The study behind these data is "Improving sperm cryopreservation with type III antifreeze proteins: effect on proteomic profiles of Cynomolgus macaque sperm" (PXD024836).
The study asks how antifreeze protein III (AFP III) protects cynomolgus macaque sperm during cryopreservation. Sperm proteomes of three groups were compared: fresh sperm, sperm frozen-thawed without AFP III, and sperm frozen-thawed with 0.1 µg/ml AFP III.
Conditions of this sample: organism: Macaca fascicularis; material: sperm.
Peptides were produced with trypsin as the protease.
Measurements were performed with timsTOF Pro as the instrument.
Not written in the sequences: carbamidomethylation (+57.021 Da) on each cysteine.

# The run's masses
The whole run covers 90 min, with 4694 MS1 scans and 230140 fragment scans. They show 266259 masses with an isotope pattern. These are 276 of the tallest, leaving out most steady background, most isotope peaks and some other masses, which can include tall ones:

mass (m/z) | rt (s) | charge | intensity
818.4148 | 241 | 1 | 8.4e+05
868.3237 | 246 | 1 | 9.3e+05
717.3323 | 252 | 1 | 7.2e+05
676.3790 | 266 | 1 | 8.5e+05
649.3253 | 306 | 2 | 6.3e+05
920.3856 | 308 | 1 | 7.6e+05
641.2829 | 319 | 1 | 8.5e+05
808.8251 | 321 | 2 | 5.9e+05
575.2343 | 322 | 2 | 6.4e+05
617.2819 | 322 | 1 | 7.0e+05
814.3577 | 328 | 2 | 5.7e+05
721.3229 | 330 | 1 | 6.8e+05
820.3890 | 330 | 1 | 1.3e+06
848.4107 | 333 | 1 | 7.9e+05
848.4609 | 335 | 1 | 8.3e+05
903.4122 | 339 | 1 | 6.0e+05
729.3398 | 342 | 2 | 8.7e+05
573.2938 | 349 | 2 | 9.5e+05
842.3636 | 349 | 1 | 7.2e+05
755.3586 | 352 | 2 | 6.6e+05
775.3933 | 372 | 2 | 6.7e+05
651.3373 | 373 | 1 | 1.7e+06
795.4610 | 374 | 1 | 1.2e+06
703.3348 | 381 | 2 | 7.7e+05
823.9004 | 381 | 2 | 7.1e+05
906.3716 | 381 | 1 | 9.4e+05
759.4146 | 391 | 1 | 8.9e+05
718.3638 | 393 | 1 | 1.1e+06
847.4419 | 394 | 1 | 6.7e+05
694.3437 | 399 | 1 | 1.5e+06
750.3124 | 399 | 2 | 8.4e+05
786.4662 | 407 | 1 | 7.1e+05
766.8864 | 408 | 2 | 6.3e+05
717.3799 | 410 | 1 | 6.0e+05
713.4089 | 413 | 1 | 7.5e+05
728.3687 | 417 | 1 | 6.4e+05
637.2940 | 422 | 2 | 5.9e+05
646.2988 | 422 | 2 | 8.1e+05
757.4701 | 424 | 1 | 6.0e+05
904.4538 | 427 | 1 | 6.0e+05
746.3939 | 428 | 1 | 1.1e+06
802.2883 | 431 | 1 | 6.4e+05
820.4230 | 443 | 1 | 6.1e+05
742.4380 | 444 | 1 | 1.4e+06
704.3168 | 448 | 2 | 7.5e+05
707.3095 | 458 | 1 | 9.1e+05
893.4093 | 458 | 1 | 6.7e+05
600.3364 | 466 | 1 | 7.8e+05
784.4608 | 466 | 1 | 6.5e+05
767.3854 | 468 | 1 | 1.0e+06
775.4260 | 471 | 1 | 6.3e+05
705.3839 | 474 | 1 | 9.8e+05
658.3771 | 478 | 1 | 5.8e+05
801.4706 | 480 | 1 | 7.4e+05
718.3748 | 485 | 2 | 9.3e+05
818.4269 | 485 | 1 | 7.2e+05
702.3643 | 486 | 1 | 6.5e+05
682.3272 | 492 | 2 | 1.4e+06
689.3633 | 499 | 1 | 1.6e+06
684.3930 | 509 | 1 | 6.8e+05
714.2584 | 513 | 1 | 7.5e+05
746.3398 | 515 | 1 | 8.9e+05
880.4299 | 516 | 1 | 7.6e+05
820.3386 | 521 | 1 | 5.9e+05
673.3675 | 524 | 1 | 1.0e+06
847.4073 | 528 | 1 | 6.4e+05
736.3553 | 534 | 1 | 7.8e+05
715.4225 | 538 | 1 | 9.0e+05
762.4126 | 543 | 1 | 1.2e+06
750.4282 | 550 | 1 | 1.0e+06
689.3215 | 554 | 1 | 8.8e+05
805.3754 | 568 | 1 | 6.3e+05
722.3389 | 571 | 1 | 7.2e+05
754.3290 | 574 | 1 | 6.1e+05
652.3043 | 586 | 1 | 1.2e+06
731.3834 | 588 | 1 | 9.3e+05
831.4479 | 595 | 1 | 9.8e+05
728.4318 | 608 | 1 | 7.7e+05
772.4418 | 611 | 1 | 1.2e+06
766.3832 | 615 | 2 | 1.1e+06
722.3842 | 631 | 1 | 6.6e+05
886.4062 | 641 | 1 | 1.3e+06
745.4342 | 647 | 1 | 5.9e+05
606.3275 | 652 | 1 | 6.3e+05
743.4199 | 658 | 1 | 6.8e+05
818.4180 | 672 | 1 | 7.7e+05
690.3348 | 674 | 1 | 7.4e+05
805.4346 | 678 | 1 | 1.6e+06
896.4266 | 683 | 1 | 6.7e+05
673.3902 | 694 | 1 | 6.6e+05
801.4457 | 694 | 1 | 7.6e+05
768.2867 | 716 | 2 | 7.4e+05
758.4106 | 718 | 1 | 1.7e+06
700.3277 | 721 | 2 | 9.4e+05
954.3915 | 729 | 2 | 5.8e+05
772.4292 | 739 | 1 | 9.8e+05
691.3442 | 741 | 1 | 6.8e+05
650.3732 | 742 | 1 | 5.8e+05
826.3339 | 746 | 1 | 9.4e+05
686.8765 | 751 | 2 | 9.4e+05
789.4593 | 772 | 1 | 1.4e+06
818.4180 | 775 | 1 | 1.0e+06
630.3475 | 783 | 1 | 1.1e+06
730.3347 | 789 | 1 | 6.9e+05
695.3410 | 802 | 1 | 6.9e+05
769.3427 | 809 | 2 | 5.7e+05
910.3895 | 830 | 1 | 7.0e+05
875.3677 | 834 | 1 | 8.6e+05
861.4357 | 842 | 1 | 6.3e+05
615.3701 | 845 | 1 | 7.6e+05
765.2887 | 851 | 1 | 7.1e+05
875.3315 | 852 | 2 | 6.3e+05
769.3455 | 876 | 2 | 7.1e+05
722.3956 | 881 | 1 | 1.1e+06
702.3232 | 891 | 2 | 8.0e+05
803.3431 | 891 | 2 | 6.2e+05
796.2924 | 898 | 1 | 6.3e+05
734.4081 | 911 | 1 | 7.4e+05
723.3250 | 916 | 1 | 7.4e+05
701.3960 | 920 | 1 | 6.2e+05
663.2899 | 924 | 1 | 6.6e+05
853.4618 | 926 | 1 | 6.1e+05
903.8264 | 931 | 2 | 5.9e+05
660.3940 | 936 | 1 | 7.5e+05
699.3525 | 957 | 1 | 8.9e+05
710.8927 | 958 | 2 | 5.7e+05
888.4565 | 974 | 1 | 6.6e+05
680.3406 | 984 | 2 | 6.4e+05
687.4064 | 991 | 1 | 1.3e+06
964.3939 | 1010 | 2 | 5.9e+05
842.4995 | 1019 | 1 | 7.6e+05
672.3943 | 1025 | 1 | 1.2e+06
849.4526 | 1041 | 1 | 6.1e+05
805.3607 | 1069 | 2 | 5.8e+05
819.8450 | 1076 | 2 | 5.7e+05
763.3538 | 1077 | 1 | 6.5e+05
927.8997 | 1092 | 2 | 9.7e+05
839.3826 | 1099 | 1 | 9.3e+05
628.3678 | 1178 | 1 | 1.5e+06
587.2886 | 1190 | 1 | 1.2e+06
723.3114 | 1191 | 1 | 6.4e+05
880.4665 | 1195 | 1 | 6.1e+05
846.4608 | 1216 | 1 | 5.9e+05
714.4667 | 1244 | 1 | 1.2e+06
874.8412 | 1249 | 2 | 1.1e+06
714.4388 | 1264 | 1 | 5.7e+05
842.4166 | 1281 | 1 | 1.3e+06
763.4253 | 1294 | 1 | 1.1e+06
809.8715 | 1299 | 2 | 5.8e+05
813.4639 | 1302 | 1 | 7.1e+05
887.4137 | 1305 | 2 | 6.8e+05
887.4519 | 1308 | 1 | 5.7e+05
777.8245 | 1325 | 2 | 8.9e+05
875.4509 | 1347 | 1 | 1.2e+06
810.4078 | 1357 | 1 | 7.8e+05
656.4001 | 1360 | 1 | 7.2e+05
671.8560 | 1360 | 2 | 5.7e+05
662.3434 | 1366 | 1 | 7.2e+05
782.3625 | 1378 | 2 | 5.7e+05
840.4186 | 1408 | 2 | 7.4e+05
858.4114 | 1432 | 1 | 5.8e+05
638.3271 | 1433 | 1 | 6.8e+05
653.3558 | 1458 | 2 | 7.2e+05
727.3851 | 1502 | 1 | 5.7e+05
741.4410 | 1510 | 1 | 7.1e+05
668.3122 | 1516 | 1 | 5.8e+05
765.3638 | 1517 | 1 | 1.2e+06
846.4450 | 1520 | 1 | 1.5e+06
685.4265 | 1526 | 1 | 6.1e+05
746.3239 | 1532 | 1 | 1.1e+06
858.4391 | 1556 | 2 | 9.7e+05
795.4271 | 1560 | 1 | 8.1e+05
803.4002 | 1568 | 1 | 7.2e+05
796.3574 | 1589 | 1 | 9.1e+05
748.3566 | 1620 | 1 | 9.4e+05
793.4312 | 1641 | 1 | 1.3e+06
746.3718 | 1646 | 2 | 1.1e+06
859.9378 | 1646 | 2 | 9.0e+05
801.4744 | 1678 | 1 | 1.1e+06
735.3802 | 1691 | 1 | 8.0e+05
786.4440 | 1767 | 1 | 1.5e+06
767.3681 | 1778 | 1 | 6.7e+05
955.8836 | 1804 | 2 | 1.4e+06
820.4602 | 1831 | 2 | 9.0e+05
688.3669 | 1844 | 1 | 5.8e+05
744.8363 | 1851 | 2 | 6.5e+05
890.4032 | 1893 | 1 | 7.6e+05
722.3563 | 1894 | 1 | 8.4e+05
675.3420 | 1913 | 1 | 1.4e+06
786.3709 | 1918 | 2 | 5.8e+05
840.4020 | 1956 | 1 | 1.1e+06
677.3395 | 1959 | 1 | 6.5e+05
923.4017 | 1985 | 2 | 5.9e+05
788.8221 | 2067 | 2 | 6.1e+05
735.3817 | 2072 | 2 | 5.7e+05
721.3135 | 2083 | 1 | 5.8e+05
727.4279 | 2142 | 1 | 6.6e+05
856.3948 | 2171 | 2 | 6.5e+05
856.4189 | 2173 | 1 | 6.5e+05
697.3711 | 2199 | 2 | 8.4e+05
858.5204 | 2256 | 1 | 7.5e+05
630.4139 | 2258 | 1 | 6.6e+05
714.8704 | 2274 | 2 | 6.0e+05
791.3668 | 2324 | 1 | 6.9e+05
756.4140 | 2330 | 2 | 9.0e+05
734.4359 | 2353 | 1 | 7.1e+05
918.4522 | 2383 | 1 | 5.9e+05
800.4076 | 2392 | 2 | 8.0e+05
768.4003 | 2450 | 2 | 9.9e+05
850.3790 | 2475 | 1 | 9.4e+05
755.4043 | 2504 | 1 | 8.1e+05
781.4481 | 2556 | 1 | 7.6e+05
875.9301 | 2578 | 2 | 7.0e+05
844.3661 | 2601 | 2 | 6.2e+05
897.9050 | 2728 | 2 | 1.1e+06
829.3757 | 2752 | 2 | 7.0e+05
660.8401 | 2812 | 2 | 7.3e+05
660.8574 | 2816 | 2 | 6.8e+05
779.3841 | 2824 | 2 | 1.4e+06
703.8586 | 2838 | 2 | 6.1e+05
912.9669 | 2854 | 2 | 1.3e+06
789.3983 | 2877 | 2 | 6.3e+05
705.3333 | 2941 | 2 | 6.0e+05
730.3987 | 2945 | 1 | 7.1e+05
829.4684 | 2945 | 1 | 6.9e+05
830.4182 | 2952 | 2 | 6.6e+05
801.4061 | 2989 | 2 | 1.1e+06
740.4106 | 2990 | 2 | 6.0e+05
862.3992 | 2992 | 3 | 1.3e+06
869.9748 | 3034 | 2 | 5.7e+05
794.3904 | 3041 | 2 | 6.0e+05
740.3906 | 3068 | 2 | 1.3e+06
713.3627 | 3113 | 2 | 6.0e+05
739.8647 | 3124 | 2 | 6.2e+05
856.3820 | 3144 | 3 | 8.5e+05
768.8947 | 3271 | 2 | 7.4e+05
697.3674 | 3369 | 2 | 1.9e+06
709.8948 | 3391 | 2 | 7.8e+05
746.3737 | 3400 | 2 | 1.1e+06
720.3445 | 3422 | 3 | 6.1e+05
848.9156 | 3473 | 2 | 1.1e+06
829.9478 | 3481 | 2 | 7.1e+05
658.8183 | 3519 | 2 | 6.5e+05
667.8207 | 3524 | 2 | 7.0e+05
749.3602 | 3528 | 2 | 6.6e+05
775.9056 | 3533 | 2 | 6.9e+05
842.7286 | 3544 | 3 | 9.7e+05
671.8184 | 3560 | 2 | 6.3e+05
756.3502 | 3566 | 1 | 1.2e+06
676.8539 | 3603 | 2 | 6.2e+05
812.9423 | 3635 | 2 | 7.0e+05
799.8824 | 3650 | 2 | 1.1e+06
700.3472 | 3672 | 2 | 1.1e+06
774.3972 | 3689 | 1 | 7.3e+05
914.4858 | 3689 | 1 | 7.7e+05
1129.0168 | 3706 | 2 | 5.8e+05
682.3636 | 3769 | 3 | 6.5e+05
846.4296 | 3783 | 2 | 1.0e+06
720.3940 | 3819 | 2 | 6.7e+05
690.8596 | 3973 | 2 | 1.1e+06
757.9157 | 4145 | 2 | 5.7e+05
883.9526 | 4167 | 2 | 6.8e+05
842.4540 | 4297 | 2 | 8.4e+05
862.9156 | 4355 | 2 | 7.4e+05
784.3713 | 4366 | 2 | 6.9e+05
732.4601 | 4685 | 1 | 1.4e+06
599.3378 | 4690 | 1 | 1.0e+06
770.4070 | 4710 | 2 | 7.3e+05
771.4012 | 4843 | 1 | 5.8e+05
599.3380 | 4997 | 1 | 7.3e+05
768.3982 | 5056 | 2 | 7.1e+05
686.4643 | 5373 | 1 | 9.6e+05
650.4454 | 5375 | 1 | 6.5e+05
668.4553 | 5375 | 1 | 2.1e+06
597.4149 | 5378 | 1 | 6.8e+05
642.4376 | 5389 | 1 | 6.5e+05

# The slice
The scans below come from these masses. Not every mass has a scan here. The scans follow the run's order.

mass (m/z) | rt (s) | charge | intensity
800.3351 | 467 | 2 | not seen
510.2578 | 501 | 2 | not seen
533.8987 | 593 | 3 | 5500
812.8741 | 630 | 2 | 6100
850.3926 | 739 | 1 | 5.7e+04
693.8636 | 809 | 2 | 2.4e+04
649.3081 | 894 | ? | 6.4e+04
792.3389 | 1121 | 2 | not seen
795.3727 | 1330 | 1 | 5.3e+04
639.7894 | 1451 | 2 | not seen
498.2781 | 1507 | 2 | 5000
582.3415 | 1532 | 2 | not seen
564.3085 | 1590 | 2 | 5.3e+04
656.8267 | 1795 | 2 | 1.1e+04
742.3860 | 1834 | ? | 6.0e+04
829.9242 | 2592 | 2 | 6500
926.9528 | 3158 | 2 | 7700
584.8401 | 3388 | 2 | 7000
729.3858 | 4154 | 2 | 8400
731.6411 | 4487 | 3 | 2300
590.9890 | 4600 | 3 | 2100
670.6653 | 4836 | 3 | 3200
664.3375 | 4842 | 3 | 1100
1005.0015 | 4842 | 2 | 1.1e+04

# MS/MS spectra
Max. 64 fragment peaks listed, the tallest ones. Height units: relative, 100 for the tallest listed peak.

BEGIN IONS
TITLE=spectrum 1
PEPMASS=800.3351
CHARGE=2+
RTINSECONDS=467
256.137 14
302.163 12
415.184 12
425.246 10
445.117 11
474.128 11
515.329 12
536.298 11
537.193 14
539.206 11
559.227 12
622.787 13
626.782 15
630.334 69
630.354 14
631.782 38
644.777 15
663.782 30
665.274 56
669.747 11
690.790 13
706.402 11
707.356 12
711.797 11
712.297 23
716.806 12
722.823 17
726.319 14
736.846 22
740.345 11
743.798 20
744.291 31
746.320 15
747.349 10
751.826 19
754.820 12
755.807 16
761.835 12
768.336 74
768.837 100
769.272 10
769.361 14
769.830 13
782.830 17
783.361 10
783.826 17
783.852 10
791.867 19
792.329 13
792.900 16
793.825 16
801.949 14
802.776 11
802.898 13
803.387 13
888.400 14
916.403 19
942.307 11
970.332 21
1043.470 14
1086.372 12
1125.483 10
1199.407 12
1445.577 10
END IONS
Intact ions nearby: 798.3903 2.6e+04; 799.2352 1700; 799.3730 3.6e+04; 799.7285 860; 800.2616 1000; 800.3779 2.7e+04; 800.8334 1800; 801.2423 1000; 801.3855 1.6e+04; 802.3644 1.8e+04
Proposed sequence: LCHM(ox)DCHDLLNR - low
What each peak is:
y4 515.329
y5 630.354
y10²⁺ 663.782
y11²⁺ 743.798
b7 970.332
y10-CH4SO²⁺ 631.782
y11-CH4SO²⁺ 711.797
b6-CH4SO 769.272
p-CH4SO²⁺ 768.336
p-CH4SO²⁺ M+1 768.837

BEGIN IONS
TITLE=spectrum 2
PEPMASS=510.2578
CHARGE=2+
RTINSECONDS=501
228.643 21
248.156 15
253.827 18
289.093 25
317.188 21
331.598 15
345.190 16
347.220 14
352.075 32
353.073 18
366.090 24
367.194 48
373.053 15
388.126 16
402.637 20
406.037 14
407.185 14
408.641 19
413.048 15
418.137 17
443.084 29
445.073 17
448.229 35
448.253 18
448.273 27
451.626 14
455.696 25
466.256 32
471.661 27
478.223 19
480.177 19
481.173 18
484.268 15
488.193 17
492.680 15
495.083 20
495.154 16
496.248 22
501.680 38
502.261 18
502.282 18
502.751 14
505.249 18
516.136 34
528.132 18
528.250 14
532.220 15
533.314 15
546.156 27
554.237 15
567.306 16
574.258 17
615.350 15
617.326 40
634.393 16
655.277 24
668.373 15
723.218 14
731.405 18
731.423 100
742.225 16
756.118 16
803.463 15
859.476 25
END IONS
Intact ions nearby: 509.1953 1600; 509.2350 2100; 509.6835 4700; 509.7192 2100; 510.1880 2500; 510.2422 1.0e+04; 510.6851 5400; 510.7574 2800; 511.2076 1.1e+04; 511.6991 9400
Proposed sequence: CGAPSVTVTK - low
What each peak is:
y2 248.156
y3 347.220
y4 448.273
y7 731.423
y9 859.476
b3 289.093
b6-H2O 554.237
b7-H2O 655.277

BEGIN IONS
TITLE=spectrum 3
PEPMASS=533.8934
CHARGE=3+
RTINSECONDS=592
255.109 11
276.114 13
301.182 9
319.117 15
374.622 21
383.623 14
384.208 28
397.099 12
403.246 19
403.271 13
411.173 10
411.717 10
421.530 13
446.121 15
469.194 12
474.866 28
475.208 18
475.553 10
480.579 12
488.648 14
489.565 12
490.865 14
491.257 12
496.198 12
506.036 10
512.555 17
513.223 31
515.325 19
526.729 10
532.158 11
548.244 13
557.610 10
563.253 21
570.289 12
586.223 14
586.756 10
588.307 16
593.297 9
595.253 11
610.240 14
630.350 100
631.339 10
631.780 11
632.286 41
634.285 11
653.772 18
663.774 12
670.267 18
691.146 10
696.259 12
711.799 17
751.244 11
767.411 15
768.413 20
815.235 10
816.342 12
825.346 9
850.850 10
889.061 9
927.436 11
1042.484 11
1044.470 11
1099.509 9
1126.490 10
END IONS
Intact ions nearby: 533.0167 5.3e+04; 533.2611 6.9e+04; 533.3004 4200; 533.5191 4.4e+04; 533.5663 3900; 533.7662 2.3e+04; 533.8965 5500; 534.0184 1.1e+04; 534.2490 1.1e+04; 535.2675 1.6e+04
Proposed sequence: LCHM(ox)DCHDLLNR - high
What each peak is:
y4 515.325
y5 630.350
y6 767.411
y6²⁺ 384.208
y7 927.436
y9²⁺ 595.253
y11³⁺ 496.198
b3 411.173
y8-NH3²⁺ 513.223
y9-CH4SO²⁺ 563.253

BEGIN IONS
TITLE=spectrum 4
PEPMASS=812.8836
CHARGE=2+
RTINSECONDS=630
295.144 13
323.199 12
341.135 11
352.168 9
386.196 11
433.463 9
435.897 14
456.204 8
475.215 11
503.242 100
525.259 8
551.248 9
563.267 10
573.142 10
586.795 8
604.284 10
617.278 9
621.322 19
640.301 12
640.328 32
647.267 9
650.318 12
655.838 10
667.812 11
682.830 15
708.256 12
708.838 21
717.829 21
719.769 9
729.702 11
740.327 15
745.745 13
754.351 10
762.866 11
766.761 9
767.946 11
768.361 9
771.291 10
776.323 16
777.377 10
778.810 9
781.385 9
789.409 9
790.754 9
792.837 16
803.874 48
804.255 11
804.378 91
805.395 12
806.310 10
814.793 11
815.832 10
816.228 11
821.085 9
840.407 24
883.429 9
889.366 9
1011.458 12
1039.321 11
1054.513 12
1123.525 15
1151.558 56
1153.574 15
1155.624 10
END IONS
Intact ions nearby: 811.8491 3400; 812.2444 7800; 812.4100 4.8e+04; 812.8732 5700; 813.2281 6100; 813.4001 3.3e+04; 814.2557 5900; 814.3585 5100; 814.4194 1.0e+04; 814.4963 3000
Proposed sequence: ESEKPVDSLHPGSATA - fairly high
What each peak is:
y6 503.242
y7 640.301
y9 840.407
y11 1054.513
y12 1151.558
y13²⁺ 640.328
b14²⁺ 717.829
b15²⁺ 768.361
b4-H2O 456.204
b14-H2O²⁺ 708.838
p-H2O²⁺ 803.874
p-NH3²⁺ 804.378

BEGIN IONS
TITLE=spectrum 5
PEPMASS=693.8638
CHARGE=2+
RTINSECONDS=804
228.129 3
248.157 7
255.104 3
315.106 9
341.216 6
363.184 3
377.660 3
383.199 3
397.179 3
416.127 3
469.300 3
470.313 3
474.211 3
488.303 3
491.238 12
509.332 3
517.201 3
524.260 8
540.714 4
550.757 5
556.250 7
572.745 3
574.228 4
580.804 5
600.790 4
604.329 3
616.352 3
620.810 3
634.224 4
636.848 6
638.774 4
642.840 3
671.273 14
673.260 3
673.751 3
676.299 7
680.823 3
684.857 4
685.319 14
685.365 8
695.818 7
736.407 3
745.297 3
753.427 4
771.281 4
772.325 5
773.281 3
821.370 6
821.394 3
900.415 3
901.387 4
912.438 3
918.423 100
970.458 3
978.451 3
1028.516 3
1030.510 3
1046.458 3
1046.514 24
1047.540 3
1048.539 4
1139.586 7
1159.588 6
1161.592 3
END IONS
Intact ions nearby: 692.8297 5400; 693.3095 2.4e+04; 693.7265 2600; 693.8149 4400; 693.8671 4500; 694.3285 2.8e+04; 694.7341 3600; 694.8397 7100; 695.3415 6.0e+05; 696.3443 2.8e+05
Proposed sequence: NILKPGCLQDTK - high
What each peak is:
y2 248.157
y3 363.184
y4 491.238
y5 604.329
y7 821.394
y8 918.423
y9 1046.514
y10 1159.588
y11²⁺ 636.848
b2 228.129
b3 341.216
b10 1139.586
b11²⁺ 620.810
y4-NH3 474.211
y8-H2O 900.415
y8-NH3 901.387
y9-H2O 1028.516
b7-H2O²⁺ 383.199
p-H2O²⁺ 684.857
p-NH3²⁺ 685.365
int CLQD 517.201
int PGCLQ 556.250
int PGCLQD 671.273

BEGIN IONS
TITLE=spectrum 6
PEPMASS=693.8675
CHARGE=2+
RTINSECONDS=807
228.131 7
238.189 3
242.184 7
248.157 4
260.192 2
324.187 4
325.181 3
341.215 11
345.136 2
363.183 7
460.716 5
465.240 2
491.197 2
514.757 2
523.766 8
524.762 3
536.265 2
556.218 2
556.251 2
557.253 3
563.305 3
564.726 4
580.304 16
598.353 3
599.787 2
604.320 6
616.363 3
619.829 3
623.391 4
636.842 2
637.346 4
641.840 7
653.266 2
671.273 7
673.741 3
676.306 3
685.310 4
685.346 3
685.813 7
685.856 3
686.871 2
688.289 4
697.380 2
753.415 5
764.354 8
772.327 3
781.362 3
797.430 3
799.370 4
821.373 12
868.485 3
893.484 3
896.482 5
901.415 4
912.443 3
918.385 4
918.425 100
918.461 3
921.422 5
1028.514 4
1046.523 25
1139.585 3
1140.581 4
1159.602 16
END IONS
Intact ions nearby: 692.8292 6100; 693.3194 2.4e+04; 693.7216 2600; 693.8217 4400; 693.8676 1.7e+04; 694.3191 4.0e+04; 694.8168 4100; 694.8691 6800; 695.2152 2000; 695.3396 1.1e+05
Same precursor as scan 5 and at about the same time. Recurring here: scan 5's b10, y2, y3, y5, y8, y9, y10 and y11²⁺.
Proposed sequence: NILKPGCLQDTK - high
What each peak is:
y2 248.157
y3 363.183
y5 604.320
y6 764.354
y7 821.373
y8 918.425
y9 1046.523
y9²⁺ 523.766
y10 1159.602
y10²⁺ 580.304
y11²⁺ 636.842
b2 228.131
b3 341.215
b8 896.482
b10 1139.585
y9-H2O 1028.514
y9-H2O²⁺ 514.757
b3-NH3 324.187
p-NH3²⁺ 685.346
int LK 242.184
int QDT 345.136
int PGCLQ 556.251
int PGCLQD 671.273
y11²⁺ M+1 637.346
b10 M+1 1140.581

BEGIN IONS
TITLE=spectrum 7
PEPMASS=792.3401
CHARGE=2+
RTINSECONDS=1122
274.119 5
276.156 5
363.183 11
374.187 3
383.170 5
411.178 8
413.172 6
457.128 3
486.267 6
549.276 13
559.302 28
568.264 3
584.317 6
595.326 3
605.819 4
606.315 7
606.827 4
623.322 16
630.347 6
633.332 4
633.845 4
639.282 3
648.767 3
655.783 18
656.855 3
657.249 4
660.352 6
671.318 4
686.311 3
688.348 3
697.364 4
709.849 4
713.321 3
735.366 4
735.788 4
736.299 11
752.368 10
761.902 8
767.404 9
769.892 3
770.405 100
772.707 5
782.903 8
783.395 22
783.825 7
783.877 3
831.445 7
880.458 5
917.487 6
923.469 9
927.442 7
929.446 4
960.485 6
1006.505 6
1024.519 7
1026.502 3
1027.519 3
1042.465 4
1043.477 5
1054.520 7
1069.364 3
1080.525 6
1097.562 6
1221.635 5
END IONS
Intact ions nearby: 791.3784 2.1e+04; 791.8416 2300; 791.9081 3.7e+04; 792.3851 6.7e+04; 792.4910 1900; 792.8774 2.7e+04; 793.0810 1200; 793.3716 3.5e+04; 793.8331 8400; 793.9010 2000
Relative to scan 3, this peptide measures about 15.99 Da lighter. Recurring here: scan 3's b3, y5, y6 and y7.
Proposed sequence: LCHMDCHDLLNR - fairly high
What each peak is:
y5 630.347
y6 767.404
y7 927.442
y8 1042.465
y10²⁺ 655.783
y11²⁺ 735.788
b2 274.119
b3 411.178
b5 657.249
b8 1069.364
p-NH3²⁺ 783.825
y8 M+1 1043.477

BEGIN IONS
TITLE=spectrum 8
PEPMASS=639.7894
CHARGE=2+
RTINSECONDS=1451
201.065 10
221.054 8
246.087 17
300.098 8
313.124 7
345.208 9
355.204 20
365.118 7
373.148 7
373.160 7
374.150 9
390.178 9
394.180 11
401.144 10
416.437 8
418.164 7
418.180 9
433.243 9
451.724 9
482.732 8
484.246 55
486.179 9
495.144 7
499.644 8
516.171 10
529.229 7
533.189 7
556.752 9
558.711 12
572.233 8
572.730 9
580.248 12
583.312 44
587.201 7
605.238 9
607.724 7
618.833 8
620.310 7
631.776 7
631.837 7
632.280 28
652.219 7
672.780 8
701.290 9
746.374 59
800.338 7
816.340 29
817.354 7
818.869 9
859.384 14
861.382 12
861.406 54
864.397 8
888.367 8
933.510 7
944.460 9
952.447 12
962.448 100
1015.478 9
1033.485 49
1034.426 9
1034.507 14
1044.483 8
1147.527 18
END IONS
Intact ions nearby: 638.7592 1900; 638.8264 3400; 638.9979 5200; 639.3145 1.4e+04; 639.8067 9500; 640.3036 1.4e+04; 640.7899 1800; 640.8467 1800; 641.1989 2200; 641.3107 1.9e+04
Proposed sequence: MNATDYVEHAK - high
What each peak is:
y3 355.204
y4 484.246
y5 583.312
y6 746.374
y7 861.406
y8 962.448
y9 1033.485
y10 1147.527
b2 246.087
b4 418.164
b5 533.189
y9-H2O 1015.478
b3-NH3 300.098
b4-NH3 401.144
b5-NH3 516.171
a4 390.178

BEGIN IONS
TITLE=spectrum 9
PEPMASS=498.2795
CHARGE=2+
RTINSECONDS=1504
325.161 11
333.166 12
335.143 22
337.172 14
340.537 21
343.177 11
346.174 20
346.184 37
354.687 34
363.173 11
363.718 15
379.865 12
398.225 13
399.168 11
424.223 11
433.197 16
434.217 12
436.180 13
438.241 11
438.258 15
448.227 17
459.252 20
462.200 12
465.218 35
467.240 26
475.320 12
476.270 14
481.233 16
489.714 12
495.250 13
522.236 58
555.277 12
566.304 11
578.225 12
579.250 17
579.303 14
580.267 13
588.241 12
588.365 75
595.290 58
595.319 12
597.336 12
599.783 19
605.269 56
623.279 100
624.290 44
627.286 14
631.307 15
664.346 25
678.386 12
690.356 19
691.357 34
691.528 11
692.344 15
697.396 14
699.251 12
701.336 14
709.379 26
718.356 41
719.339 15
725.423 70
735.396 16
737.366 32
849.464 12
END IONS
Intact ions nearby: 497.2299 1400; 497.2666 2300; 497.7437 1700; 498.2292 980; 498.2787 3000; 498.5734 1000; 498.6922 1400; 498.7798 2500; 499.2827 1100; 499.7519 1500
Proposed sequence: GNVHGGTILK - high
What each peak is:
y6 588.365
y7 725.423
b5 465.218
b6 522.236
b7 623.279
b9 849.464
b7-H2O 605.269
b8-H2O 718.356
b8-NH3 719.339
a7 595.290

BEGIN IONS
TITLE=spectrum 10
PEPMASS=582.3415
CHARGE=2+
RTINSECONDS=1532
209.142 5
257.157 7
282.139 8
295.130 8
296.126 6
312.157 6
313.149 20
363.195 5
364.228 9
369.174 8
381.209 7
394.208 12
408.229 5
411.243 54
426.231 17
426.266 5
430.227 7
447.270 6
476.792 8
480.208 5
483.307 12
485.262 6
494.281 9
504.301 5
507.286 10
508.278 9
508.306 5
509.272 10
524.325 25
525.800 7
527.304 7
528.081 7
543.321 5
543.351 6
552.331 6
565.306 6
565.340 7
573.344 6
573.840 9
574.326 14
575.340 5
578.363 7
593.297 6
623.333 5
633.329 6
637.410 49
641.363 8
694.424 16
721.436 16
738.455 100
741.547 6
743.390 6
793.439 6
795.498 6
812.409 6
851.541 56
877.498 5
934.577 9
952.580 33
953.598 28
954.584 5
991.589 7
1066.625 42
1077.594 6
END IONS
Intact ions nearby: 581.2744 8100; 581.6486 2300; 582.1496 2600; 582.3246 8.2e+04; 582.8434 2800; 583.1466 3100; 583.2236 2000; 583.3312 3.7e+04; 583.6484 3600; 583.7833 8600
Proposed sequence: PNTLTLIHVR - high
What each peak is:
y3 411.243
y4 524.325
y5 637.410
y6 738.455
y7 851.541
y8 952.580
y8²⁺ 476.792
y9 1066.625
b3 313.149
b4 426.231
y2-NH3 257.157
y6-NH3 721.436
y8-H2O 934.577
b5-H2O 509.272
b6-NH3 623.333
p-H2O²⁺ 573.344
int LIH 364.228
int NTLT 430.227

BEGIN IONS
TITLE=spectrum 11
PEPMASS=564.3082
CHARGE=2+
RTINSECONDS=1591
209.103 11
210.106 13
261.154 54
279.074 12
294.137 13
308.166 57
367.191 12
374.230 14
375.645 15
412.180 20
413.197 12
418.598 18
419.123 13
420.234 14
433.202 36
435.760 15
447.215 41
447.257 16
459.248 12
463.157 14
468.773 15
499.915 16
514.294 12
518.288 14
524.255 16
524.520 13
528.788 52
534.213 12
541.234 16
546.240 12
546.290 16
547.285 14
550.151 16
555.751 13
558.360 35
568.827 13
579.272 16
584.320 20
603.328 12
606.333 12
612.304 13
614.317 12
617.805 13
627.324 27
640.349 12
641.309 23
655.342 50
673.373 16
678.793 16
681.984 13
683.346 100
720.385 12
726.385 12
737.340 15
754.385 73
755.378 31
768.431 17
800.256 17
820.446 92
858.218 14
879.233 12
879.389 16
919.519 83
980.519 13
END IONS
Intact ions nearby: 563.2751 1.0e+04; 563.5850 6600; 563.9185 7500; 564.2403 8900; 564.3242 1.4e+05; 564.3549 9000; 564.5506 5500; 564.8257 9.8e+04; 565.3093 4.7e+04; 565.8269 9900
Proposed sequence: AHVFDLAINK - high
What each peak is:
y2 261.154
y3 374.230
y5 558.360
y6 673.373
y7 820.446
y8 919.519
y9²⁺ 528.788
b2 209.103
b3 308.166
b6 683.346
b7 754.385
a7 726.385

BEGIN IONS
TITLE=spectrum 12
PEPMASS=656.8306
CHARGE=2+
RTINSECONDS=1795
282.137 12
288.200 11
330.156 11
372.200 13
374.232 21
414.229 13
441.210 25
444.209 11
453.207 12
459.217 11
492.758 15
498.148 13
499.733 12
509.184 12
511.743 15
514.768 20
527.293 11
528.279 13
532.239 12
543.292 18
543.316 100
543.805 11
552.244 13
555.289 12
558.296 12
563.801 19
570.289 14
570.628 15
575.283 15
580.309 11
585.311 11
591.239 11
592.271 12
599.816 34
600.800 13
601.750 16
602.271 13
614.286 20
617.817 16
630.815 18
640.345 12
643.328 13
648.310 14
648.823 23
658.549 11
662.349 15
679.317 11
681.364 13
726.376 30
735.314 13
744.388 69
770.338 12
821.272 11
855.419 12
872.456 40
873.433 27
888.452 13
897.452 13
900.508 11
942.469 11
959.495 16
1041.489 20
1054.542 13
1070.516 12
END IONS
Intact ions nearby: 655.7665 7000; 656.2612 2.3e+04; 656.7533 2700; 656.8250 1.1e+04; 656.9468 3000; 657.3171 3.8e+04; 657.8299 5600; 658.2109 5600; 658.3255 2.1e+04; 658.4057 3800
Proposed sequence: unassigned

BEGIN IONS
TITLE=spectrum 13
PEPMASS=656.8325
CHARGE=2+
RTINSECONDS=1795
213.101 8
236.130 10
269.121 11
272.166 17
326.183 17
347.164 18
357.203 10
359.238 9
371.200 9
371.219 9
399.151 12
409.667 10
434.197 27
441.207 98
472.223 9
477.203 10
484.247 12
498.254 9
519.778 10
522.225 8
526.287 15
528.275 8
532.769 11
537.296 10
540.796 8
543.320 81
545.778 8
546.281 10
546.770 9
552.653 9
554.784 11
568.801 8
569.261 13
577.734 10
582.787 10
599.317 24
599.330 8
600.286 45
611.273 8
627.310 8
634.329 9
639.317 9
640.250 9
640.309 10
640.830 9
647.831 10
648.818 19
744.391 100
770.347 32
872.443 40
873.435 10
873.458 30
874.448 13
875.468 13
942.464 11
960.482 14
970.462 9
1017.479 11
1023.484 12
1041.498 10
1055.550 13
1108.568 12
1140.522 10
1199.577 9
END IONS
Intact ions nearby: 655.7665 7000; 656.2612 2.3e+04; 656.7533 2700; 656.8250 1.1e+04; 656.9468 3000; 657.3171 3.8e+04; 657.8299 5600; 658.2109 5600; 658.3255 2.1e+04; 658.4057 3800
Proposed sequence: unidentified

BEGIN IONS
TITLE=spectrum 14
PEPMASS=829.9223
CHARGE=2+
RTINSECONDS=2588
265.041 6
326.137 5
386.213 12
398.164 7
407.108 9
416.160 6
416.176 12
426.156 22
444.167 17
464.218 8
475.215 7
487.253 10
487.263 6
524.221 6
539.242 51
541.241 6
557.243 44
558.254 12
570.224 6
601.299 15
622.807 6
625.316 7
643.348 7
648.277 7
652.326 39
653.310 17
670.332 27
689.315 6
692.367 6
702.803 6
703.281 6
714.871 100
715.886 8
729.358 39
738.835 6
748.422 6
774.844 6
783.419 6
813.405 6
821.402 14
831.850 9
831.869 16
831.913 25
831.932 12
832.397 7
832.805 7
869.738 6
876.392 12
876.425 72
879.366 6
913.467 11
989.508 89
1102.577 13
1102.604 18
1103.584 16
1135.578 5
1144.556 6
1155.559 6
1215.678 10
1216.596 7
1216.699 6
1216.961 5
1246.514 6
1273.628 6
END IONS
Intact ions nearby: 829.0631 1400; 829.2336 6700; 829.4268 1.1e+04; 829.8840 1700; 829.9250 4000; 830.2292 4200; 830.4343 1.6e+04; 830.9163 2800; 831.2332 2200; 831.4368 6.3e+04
Proposed sequence: EEGQLILFQNTPNR - high
What each peak is:
y3 386.213
y4 487.263
y5 601.299
y6 729.358
y7 876.425
y8 989.508
y9 1102.604
y10 1215.678
b4 444.167
b5 557.243
b6 670.332
b7 783.419
b11 1273.628
y12-NH3²⁺ 692.367
b4-H2O 426.156
b5-H2O 539.242
b6-H2O 652.326
b6-NH3 653.310
b8-NH3 913.467
b10-NH3 1155.559
a4 416.176
p-NH3²⁺ 821.402

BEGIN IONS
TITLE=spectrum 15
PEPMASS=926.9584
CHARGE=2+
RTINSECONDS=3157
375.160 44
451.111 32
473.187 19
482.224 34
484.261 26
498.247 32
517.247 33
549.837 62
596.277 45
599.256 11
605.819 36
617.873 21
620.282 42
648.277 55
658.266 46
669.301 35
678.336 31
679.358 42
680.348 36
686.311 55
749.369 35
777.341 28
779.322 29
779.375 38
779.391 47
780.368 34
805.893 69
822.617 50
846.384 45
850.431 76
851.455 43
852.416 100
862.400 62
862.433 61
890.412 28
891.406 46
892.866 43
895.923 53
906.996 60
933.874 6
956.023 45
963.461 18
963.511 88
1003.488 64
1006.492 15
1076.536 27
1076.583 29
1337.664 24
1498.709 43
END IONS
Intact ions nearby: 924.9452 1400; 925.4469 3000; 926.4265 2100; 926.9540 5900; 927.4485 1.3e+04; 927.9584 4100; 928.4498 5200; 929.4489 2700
Proposed sequence: EIICCTLIATPVGYDK - high
What each peak is:
y4 482.224
y6 678.336
y7 779.391
y8 850.431
y9 963.511
y10 1076.583
y12 1337.664
y13²⁺ 749.369
y14²⁺ 805.893
y15²⁺ 862.433
b6 777.341
b7 890.412
b8 1003.488
b4-H2O 498.247
b5-H2O 658.266

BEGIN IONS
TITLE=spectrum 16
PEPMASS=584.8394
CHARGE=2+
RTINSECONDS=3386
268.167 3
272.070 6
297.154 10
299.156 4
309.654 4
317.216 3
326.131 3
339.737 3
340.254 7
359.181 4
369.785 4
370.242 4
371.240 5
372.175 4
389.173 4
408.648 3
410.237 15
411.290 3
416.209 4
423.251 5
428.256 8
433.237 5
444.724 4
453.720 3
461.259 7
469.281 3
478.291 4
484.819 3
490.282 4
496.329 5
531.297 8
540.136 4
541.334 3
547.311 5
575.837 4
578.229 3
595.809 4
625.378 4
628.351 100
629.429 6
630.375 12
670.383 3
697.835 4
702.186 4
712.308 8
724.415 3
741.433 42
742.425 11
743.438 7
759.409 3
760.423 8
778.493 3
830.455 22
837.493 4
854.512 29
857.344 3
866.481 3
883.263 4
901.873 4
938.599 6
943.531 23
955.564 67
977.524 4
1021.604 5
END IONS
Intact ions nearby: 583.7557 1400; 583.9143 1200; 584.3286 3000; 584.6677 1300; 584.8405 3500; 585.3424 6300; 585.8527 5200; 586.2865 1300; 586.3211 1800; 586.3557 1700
Proposed sequence: NVTLLPVAWR - high
What each peak is:
y4 531.297
y5 628.351
y6 741.433
y7 854.512
y8 955.564
y8²⁺ 478.291
b4 428.256
b5 541.334
y6-NH3 724.415
y7-NH3 837.493
y8-H2O²⁺ 469.281
b3-H2O 297.154
b4-H2O 410.237
b9-NH3 977.524
p-H2O²⁺ 575.837
Probable second peptide in the scan: ILLAELEQLK (2+), giving b3 340.254, b4 411.290, y5 630.375, y7 830.455, y8 943.531

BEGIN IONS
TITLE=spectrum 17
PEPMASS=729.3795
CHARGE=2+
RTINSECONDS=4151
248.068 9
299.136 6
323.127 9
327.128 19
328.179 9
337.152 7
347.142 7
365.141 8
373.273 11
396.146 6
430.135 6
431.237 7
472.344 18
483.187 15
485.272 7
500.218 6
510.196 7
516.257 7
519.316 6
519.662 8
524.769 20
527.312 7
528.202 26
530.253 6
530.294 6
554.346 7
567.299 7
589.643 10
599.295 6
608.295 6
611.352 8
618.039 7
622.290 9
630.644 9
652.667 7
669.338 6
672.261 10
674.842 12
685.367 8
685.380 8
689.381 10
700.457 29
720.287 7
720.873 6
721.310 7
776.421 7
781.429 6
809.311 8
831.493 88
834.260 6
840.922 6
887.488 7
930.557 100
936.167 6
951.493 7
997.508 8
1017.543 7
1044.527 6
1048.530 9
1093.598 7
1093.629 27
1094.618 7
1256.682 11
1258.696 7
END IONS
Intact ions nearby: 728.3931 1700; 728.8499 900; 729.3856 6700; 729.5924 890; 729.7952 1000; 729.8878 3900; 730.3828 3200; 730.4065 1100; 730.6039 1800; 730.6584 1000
Proposed sequence: SNYYVMDLVLIK - high
What each peak is:
y3 373.273
y4 472.344
y6 700.457
y7 831.493
y8 930.557
y9 1093.629
y10 1256.682
b3 365.141
b4 528.202
b4-H2O 510.196
a3 337.152
p-NH3²⁺ 720.873
int YY-CO 299.136
int YY 327.128

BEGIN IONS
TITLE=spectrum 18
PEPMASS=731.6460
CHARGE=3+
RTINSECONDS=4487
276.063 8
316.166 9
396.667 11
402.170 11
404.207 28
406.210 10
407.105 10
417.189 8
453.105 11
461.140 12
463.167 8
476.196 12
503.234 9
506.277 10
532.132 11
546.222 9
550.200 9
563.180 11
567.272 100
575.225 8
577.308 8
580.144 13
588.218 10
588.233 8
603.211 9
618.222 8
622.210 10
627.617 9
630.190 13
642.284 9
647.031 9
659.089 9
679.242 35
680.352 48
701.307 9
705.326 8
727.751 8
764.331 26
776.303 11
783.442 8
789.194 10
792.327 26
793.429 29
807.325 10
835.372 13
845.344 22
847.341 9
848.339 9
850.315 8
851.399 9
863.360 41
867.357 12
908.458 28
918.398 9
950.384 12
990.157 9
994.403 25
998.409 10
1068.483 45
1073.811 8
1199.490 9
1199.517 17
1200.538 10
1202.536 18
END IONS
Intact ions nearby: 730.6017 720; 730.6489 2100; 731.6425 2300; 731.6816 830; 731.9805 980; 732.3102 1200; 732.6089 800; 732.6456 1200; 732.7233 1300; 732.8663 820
Proposed sequence: AFGGGCELAMMCDIIYAGEK - high
What each peak is:
y4 404.207
y5 567.272
y6 680.352
y7 793.429
y8 908.458
y9 1068.483
y10 1199.517
y12²⁺ 701.307
b6 550.200
b7 679.242
b8 792.327
b9 863.360
b10 994.403
y17-H2O²⁺ 950.384
b9-H2O 845.344
a8 764.331
a9 835.372
int CD 276.063
int LAM 316.166

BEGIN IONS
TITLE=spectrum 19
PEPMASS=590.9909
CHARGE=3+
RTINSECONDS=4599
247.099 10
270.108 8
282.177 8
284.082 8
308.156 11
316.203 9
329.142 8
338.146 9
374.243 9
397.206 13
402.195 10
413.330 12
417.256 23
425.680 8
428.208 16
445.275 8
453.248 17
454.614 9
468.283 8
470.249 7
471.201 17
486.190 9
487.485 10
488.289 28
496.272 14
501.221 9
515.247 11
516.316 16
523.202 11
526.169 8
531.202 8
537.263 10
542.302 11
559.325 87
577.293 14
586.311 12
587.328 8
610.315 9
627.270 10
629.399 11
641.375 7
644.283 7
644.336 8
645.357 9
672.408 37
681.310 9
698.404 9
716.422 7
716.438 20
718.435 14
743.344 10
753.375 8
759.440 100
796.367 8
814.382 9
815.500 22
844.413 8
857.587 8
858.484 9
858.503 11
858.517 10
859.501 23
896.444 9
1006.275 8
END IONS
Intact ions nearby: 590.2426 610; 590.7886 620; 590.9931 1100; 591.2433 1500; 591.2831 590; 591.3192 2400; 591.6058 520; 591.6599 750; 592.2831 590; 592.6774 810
Proposed sequence: GLETIANDVVSLAAK(carb)AR - low
What each peak is:
y3 417.256
y4 488.289
y5 559.325
y6 672.408
y7 759.440
y8 858.503
b8 814.382
y5-NH3 542.302
b5-H2O 496.272
int NDV 329.142
int NDVV 428.208

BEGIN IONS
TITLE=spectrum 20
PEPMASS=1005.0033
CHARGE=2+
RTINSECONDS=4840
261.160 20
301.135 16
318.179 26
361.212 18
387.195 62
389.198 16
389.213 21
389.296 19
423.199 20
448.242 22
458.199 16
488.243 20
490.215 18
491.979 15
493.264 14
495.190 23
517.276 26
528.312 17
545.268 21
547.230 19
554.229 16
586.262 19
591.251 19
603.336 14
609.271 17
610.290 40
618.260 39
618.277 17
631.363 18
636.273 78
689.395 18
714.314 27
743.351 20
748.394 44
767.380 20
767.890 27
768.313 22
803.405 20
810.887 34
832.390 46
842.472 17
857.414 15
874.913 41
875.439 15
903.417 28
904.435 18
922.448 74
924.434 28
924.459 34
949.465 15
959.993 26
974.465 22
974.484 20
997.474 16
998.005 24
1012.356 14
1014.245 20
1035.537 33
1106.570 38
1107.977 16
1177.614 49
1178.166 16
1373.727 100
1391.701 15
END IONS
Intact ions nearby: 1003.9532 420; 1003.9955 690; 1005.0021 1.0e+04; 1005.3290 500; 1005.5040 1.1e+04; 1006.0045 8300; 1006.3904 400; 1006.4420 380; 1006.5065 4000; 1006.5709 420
Proposed sequence: LFGASCPVAALSSFLTPDR - high
What each peak is:
y3 387.195
y4 488.243
y6 748.394
y8 922.448
y9 1035.537
y10 1106.570
y11 1177.614
y13 1373.727
y14²⁺ 767.380
y15²⁺ 810.887
y17²⁺ 874.913
b2 261.160
b3 318.179
b4 389.213
b6 636.273
b8 832.390
b9 903.417
b10 974.484
y8-H2O 904.435
y10-NH3²⁺ 545.268
b6-H2O 618.277
a9 875.439

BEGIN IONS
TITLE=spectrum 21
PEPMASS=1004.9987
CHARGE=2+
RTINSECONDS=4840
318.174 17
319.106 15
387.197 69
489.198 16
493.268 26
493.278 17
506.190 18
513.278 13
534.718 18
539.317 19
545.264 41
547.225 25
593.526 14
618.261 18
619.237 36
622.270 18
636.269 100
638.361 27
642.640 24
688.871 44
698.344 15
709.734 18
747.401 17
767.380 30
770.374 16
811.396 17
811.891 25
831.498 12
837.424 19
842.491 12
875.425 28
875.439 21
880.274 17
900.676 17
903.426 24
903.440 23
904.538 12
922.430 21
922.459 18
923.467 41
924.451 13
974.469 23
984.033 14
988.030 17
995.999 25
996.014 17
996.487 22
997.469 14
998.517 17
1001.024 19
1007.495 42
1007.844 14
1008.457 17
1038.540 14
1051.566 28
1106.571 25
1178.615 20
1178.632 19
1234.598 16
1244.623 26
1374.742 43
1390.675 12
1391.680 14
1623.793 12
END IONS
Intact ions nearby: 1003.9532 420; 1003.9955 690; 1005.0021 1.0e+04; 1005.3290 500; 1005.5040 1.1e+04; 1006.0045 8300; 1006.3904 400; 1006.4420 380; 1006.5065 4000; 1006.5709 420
The same precursor as scan 20 and at about the same time. Recurring here: that scan's b3, b6, b10, y3, y8, y10 and y14²⁺.
Proposed sequence: LFGASCPVAALSSFLTPDR - fairly high
What each peak is:
y3 387.197
y8 922.459
y10 1106.571
y14²⁺ 767.380
b3 318.174
b6 636.269
b9 903.440
b10 974.469
y16-H2O²⁺ 837.424
b6-H2O 618.261
b14-H2O 1390.675
a9 875.439
p-H2O²⁺ 996.014
p-NH3²⁺ 996.487
int ASC 319.106
int PVAALS 539.317
b14-H2O M+1 1391.680

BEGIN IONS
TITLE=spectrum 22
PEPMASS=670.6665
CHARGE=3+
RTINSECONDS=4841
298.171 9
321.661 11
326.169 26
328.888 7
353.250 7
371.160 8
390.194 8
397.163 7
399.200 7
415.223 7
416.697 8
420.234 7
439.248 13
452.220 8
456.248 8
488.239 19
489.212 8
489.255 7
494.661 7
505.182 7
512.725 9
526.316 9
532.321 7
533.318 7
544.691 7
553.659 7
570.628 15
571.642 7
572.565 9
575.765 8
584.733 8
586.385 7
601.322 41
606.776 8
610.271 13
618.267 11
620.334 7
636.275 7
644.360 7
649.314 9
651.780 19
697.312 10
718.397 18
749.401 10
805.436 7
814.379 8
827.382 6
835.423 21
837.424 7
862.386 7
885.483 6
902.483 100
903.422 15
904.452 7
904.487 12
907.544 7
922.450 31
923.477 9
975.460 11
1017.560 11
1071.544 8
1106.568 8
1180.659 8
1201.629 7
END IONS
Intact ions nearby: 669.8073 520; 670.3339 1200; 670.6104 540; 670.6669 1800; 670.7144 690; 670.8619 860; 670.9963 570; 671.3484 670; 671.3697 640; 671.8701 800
Proposed sequence: LFGASCPVAALSSFLTPDR isolated at M+1 - fairly high
What each peak is:
y4 488.239
y5 601.322
y7 835.423
y8 922.450
y10 1106.568
b6 636.275
b9 903.422
b6-H2O 618.267
b8-H2O 814.379

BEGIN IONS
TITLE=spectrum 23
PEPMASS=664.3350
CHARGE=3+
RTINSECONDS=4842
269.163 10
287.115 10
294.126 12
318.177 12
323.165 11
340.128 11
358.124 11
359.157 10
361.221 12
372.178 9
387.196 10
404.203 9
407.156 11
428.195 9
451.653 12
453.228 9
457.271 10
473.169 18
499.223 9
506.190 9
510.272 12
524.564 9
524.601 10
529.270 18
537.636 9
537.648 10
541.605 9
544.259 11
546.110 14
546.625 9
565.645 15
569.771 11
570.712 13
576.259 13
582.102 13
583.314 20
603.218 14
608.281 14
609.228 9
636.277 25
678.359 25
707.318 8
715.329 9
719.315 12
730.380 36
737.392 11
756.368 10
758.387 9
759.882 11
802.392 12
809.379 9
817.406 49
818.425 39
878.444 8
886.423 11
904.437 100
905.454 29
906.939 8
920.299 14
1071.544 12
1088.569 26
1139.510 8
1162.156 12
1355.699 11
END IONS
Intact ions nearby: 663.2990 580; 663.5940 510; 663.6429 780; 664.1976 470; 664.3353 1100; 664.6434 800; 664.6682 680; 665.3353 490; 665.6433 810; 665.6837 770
Relative to scan 21, the neutral mass is about 18.00 Da lighter. Shared peaks include scan 21's b3, b6 and y3. Moved by the same mass, divided by the ion's charge: scan 21's y10 to 1088.569, y14²⁺ to 758.387.
Proposed sequence: LFGASCPVAALSSFLT(-h2o)PDR - fairly high
What each peak is:
y3 387.196
y5 583.314
y6 730.380
y7 817.406
y8 904.437
y10 1088.569
y13 1355.699
y13²⁺ 678.359
y14²⁺ 758.387
b3 318.177
b6 636.277
y8-H2O 886.423
y10-NH3 1071.544
b7-H2O 715.329
a6 608.281
int CPVA 428.195

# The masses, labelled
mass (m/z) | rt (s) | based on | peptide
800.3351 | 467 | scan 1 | LCHM(ox)DCHDLLNR (uncertain)
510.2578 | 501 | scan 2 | CGAPSVTVTK (uncertain)
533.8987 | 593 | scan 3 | LCHM(ox)DCHDLLNR
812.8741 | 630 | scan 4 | ESEKPVDSLHPGSATA
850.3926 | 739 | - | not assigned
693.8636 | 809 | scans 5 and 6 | NILKPGCLQDTK
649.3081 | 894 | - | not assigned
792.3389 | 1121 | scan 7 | LCHMDCHDLLNR
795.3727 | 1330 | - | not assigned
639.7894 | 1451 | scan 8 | MNATDYVEHAK
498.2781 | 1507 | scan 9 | GNVHGGTILK
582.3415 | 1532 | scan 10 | PNTLTLIHVR
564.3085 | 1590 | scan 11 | AHVFDLAINK
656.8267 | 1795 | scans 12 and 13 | not assigned
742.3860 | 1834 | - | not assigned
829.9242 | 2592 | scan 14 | EEGQLILFQNTPNR
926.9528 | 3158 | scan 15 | EIICCTLIATPVGYDK
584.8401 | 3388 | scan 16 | NVTLLPVAWR
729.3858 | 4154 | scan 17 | SNYYVMDLVLIK
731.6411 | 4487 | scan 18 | AFGGGCELAMMCDIIYAGEK
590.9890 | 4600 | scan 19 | GLETIANDVVSLAAK(carb)AR (only a guess)
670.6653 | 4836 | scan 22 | LFGASCPVAALSSFLTPDR isolated at M+1
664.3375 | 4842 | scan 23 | LFGASCPVAALSSFLT(-h2o)PDR
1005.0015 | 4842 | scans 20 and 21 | LFGASCPVAALSSFLTPDR